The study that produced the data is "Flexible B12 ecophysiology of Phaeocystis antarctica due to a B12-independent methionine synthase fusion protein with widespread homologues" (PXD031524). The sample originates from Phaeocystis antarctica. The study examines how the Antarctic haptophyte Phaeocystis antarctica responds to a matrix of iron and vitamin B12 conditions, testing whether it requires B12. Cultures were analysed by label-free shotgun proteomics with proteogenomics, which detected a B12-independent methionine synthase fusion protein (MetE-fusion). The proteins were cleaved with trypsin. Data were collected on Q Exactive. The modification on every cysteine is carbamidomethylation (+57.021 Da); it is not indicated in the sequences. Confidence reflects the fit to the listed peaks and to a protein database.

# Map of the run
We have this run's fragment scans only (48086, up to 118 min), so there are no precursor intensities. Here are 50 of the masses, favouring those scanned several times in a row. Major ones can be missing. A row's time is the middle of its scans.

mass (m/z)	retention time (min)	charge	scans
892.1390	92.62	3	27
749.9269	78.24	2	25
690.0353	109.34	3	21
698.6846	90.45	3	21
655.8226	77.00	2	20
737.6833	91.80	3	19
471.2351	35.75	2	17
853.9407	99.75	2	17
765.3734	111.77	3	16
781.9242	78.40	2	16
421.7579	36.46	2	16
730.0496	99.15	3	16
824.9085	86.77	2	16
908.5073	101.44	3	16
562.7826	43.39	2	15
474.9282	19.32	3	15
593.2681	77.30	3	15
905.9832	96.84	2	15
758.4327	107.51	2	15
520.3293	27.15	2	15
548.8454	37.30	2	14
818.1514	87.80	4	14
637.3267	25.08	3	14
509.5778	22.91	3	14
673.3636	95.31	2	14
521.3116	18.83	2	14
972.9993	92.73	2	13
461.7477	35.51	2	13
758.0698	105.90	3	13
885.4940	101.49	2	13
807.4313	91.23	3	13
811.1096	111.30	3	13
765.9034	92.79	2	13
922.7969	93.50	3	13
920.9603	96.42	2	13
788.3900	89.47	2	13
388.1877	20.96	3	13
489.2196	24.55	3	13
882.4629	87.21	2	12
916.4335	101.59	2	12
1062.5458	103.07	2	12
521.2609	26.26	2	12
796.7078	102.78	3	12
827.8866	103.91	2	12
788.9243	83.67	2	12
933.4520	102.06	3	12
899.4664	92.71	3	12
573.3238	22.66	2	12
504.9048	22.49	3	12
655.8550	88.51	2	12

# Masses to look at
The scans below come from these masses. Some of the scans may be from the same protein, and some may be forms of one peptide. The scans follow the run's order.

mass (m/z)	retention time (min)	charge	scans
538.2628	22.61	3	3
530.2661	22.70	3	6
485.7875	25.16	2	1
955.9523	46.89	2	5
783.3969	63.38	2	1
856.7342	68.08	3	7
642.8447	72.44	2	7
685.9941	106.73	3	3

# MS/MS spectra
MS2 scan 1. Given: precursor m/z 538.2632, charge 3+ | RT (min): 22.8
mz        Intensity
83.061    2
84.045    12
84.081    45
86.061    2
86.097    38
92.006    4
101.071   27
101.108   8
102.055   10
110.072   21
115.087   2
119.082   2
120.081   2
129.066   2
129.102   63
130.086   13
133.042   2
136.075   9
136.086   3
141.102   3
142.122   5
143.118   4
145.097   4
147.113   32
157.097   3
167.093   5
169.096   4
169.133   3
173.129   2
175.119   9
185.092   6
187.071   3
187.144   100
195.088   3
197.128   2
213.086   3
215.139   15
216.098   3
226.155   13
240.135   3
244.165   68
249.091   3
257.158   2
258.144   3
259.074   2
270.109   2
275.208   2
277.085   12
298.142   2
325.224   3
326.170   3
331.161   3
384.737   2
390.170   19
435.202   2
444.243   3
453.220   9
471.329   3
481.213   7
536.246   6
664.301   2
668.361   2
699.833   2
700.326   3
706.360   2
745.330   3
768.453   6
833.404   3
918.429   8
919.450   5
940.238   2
Proposed peptide: TIASQGHPDGITCQK - 99%
Source protein: Kringle domain-containing protein (PANT1444_LOCUS14319, A0A7S0HS67)
Peak identities:
84.045	immonium Q-NH3
84.081	immonium K-NH3
86.097	immonium L/I
101.071	immonium Q
101.108	immonium K
110.072	immonium H
129.102	y(1)-H2O
130.086	y(1)-NH3
133.042	immonium C(cam)
147.113	y(1)
187.144	a(2)
197.128	b(2)-H2O
215.139	b(2)
257.158	y(2)-H2O
258.144	y(2)-NH3
270.109	internal PDG
435.202	y(3)
536.246	y(4)
664.301	y(12)^2
699.833	y(13)^2
706.360	y(6)
918.429	y(8)

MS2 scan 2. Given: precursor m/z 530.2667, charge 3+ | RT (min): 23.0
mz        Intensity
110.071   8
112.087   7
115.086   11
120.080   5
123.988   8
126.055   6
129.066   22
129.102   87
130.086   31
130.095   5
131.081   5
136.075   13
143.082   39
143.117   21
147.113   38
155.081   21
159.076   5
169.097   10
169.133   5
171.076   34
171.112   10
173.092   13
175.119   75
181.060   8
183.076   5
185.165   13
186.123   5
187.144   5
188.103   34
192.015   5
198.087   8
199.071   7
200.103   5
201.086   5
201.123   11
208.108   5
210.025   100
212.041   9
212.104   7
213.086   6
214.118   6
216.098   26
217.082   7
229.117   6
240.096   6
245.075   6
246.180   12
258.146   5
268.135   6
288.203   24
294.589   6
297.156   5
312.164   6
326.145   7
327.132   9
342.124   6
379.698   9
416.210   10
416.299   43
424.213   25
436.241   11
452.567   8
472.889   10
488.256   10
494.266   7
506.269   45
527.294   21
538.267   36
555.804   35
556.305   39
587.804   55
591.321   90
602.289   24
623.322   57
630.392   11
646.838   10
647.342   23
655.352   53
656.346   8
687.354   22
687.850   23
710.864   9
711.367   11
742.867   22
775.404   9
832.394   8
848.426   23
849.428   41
Proposed peptide: NTQAVGM(+15.99)IRPGSGER - 99%
Source protein: 50S ribosomal protein L27, chloroplastic (PANT1444_LOCUS3705, A0A7S0E4F0)
Peak identities:
112.087	immonium R-NH3
175.119	y(1)
188.103	a(2)
198.087	b(2)-H2O
199.071	b(2)-NH3
216.098	b(2)
326.145	b(3)-H2O
327.132	b(3)-NH3
379.698	y(7)^2
436.241	y(8)^2
506.269	y(10)-CH4SO^2
538.267	y(10)^2
555.804	y(11)-CH4SO^2
556.305	y(11)-CH4SO^2+i
587.804	y(11)^2
591.321	y(12)-CH4SO^2
602.289	y(6)
623.322	y(12)^2
655.352	y(13)-CH4SO^2
687.354	y(13)^2
687.850	y(13)^2+i

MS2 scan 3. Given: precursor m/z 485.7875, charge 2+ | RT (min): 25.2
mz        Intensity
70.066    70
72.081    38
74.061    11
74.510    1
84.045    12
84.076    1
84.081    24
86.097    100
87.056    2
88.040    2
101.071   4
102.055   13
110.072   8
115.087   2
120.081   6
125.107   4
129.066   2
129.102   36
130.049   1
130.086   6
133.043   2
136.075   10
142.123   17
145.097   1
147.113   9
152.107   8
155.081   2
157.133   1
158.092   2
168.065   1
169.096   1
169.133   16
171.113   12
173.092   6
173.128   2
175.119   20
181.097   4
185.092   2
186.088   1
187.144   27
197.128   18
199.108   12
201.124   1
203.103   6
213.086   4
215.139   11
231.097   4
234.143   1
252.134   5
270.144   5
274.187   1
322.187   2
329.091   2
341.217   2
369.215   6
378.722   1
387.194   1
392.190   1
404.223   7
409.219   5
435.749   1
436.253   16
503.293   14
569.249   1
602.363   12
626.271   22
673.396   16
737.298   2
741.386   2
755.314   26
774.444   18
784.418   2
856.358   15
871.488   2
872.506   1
Proposed peptide: VPTAVVTQR - 99%
Source protein: Mitochondrial carrier protein (PANT1444_LOCUS21626, A0A7S0I611)
Peak identities:
70.066	immonium P
72.081	immonium V
74.061	immonium T
84.045	immonium Q-NH3
101.071	immonium Q
158.092	y(1)-NH3
169.133	a(2)
175.119	y(1)
197.128	b(2)
252.134	internal PTA-H2O
270.144	internal PTA
341.217	a(4)
369.215	b(4)
378.722	y(7)-H2O^2
387.194	y(3)-NH3
404.223	y(3)
436.253	y(8)^2
503.293	y(4)
602.363	y(5)
673.396	y(6)
774.444	y(7)
871.488	y(8)

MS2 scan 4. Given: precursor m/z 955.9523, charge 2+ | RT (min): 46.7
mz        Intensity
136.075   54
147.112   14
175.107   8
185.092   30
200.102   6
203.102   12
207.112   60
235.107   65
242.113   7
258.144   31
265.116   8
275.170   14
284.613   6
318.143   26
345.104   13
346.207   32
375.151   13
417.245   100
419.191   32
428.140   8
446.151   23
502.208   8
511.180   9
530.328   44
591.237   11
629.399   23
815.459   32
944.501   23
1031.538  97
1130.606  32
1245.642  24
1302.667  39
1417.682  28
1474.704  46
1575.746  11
Proposed peptide: AYTTGDGDVSEADVIAAQK - 99%
Source protein: Uncharacterized protein (PANT1444_LOCUS1864, A0A7S0DZB1)
Peak identities:
136.075	immonium Y
147.112	y(1)
175.107	internal TT-CO
185.092	internal TT-H2O
200.102	internal AQ
203.102	internal TT
207.112	a(2)
235.107	b(2)
258.144	y(2)-NH3
265.116	internal YT
275.170	y(2)
318.143	b(3)-H2O
345.104	internal GDGD
346.207	y(3)
375.151	internal TTGD
417.245	y(4)
419.191	b(4)-H2O
530.328	y(5)
591.237	b(6)-H2O
629.399	y(6)
815.459	y(8)
944.501	y(9)
1031.538	y(10)
1130.606	y(11)
1245.642	y(12)
1302.667	y(13)
1417.682	y(14)
1474.704	y(15)
1575.746	y(16)

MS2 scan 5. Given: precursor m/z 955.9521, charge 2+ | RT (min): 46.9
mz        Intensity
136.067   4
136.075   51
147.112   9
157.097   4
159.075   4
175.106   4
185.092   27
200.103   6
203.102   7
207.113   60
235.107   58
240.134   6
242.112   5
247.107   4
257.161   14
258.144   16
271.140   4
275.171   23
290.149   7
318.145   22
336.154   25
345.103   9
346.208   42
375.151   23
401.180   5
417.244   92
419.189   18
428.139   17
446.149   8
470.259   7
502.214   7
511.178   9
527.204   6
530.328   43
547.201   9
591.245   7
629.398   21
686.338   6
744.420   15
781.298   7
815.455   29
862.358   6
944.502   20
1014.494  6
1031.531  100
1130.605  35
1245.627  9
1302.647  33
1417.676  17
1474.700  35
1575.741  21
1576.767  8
Same precursor as scan 4 and at about the same time. Recurring here: scan 4's y(9), y(10), y(11), y(12), y(13), y(14), y(15) and y(16).
Proposed peptide: AYTTGDGDVSEADVIAAQK - 99%
Source protein: Uncharacterized protein (PANT1444_LOCUS1864, A0A7S0DZB1)
Peak identities:
136.075	immonium Y
147.112	y(1)
159.075	internal TG
175.106	internal TT-CO
185.092	internal TT-H2O
200.103	internal AQ
203.102	internal TT
207.113	a(2)
235.107	b(2)
257.161	y(2)-H2O
258.144	y(2)-NH3
271.140	internal AAQ
275.171	y(2)
318.145	b(3)-H2O
336.154	b(3)
345.103	internal GDGD
346.208	y(3)
375.151	internal TTGD
417.244	y(4)
419.189	b(4)-H2O
530.328	y(5)
591.245	b(6)-H2O
629.398	y(6)
744.420	y(7)
781.298	b(8)
815.455	y(8)
862.358	b(9)-H2O
944.502	y(9)
1031.531	y(10)
1130.605	y(11)
1245.627	y(12)
1302.647	y(13)
1417.676	y(14)
1474.700	y(15)
1575.741	y(16)

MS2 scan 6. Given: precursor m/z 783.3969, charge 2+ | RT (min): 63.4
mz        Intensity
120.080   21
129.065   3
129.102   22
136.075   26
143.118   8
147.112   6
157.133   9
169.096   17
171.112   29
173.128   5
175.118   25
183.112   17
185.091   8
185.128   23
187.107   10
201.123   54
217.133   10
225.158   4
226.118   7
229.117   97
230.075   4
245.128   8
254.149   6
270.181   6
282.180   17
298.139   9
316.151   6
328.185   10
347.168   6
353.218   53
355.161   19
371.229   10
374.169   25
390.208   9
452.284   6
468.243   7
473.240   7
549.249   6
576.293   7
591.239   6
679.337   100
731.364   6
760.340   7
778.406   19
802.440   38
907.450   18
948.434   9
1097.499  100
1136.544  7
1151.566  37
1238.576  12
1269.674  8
Proposed peptide: VEVSPFEVPSGQYK - 99%
Source protein: 50S ribosomal protein L27, chloroplastic (PANT1444_LOCUS3705, A0A7S0E4F0)
Peak identities:
120.080	immonium F
129.102	y(1)-H2O
136.075	immonium Y
147.112	y(1)
201.123	a(2)
229.117	b(2)
298.139	internal EVS-H2O
316.151	internal EVS
328.185	b(3)
374.169	internal PFE
473.240	internal PFEV
576.293	y(10)^2
679.337	y(6)
778.406	y(7)
907.450	y(8)
1151.566	y(10)

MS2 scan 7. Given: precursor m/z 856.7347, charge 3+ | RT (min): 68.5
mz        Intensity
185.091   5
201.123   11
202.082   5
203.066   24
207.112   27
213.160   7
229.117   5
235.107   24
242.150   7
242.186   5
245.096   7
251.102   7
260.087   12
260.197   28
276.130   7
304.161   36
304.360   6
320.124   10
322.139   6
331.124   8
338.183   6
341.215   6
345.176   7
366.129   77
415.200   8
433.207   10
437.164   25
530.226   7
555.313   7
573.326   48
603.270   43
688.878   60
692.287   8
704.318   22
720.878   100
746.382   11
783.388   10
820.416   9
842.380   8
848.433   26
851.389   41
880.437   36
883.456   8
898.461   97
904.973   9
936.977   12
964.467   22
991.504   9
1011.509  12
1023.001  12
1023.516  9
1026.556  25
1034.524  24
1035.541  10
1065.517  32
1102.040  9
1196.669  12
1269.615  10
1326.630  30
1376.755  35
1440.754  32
Proposed peptide: SDYASGDLGFDPM(+15.99)GLKPNNPSELK - 99%
Source protein: Uncharacterized protein (PANT1444_LOCUS16800, A0A7S0F3J5)
Peak identities:
185.091	internal PS
201.123	internal DL-CO
203.066	b(2)
207.112	internal YA-CO
229.117	internal DL
235.107	internal YA
242.186	y(2)-H2O
245.096	internal PM(+15.99)
260.087	internal SGD
260.197	y(2)
320.124	internal GFD
322.139	internal YAS
331.124	internal ASGD
366.129	b(3)
415.200	internal PM(+15.99)GL
433.207	internal DLGF
437.164	b(4)
555.313	y(5)-H2O
573.326	y(5)
688.878	y(13)-CH4SO^2
720.878	y(13)^2
848.433	y(16)-CH4SO^2
880.437	y(16)^2
898.461	y(8)
936.977	y(17)^2
1023.001	y(19)^2
1026.556	y(9)
1102.040	y(21)^2
1196.669	y(11)
1376.755	y(13)-CH4SO
1440.754	y(13)

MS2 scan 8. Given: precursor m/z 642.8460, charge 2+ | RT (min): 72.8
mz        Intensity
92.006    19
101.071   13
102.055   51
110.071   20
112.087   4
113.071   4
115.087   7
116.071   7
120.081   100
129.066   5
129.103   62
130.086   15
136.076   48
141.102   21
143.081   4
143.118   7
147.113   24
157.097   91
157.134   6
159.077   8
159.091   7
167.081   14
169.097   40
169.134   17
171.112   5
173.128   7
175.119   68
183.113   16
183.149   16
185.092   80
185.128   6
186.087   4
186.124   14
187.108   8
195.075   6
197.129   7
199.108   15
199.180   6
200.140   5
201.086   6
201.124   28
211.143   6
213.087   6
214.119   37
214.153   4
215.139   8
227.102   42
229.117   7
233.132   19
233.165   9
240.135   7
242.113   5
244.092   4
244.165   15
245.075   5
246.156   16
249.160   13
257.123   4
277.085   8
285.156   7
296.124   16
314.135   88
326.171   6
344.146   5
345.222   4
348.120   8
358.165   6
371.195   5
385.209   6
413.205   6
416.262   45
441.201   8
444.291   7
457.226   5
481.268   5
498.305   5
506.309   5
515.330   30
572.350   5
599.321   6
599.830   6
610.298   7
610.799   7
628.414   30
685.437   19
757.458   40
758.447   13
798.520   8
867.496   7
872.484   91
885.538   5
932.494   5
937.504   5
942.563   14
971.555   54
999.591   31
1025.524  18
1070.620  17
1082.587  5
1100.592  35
Proposed peptide: SPEVDELVGLAR - 99%
Source protein: Uncharacterized protein (PANT1444_LOCUS1369, A0A7S0HCE2)
Peak identities:
102.055	immonium E
112.087	immonium R-NH3
157.097	a(2)
167.081	b(2)-H2O
175.119	y(1)
185.092	b(2)
246.156	y(2)
296.124	b(3)-H2O
314.135	b(3)
326.171	internal PEV
344.146	internal EVD
385.209	a(4)
413.205	b(4)
416.262	y(4)
441.201	internal PEVD
457.226	internal VDEL
498.305	y(5)-NH3
515.330	y(5)
599.321	y(11)^2
628.414	y(6)
757.458	y(7)
872.484	y(8)
971.555	y(9)
1082.587	y(10)-H2O
1100.592	y(10)

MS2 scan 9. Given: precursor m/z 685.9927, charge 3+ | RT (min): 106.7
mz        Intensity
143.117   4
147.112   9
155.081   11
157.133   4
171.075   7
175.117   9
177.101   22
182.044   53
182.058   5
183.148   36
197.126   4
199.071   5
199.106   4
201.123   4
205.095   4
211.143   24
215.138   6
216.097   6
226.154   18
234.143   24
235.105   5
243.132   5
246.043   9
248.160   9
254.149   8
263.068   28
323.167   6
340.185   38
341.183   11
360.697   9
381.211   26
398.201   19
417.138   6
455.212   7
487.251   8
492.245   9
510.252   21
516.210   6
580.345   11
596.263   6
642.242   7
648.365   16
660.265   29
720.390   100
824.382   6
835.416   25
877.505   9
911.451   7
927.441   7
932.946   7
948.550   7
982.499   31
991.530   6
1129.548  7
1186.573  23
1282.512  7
Proposed peptide: DM(+15.99)PGVSGPIGFFDPLEFSK - 99%
Source protein: Uncharacterized protein (PANT1444_LOCUS16800, A0A7S0F3J5)
Peak identities:
147.112	y(1)
155.081	internal PG
177.101	internal GF-CO
183.148	internal PI-CO
199.071	b(2)-CH4SO
205.095	internal GF
211.143	internal PI
215.138	internal LE-CO
234.143	y(2)
235.105	internal FS
243.132	internal LE
254.149	internal PGV
263.068	b(2)
340.185	internal PLE
341.183	internal PGVS
360.697	y(6)^2
381.211	y(3)
398.201	internal PGVSG
417.138	b(4)
455.212	internal DPLE
487.251	internal PLEF
492.245	y(4)-H2O
510.252	y(4)
516.210	b(5)
596.263	b(7)-CH4SO
660.265	b(7)
720.390	y(6)
835.416	y(7)
1129.548	y(9)
1186.573	y(10)

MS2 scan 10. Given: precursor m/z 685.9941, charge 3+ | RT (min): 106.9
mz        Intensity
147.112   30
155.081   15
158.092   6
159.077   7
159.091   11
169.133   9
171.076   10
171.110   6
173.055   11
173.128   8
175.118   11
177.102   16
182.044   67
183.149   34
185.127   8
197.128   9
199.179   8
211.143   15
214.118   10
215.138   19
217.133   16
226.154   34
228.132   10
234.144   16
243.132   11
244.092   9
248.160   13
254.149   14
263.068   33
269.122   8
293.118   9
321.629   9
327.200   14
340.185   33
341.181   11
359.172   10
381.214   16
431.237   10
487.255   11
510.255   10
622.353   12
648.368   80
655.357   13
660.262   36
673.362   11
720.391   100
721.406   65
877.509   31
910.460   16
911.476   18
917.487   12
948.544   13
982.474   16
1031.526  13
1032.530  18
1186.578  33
The same precursor as scan 9 and at about the same time. The peaks in common include that scan's b(2), b(7), y(1), y(2), y(3), y(4), y(6) and y(10).
Proposed peptide: DM(+15.99)PGVSGPIGFFDPLEFSK - 99%
Source protein: Uncharacterized protein (PANT1444_LOCUS16800, A0A7S0F3J5)
Peak identities:
147.112	y(1)
234.144	y(2)
254.149	internal PGV
263.068	b(2)
340.185	internal PLE
341.181	internal PGVS
381.214	y(3)
487.255	internal PLEF
510.255	y(4)
660.262	b(7)
720.391	y(6)
982.474	y(8)
1186.578	y(10)

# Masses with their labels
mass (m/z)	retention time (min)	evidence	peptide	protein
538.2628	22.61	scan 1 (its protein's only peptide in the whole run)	TIASQGHPDGITCQK	Kringle domain-containing protein (A0A7S0HS67) (rests on one peptide)
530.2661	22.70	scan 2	NTQAVGM(+15.99)IRPGSGER	50S ribosomal protein L27, chloroplastic (A0A7S0E4F0)
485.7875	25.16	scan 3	VPTAVVTQR	Mitochondrial carrier protein (A0A7S0I611)
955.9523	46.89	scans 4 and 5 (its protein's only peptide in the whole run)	AYTTGDGDVSEADVIAAQK	Uncharacterized protein (A0A7S0DZB1) (rests on one peptide)
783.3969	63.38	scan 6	VEVSPFEVPSGQYK	50S ribosomal protein L27, chloroplastic (A0A7S0E4F0)
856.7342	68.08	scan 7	SDYASGDLGFDPM(+15.99)GLKPNNPSELK	Uncharacterized protein (A0A7S0F3J5)
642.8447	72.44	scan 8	SPEVDELVGLAR	Uncharacterized protein (A0A7S0HCE2)
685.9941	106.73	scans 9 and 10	DM(+15.99)PGVSGPIGFFDPLEFSK	Uncharacterized protein (A0A7S0F3J5)

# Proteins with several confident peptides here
- Scans 2 and 6: 2 peptides of 50S ribosomal protein L27, chloroplastic (PANT1444_LOCUS3705, A0A7S0E4F0). These scans cover residues 53-67 and 128-141 of its 161 residues.
- Scans 7, 9 and 10: 2 peptides of Uncharacterized protein (PANT1444_LOCUS16800, A0A7S0F3J5). These scans cover residues 52-70 and 160-183 of its 215 residues.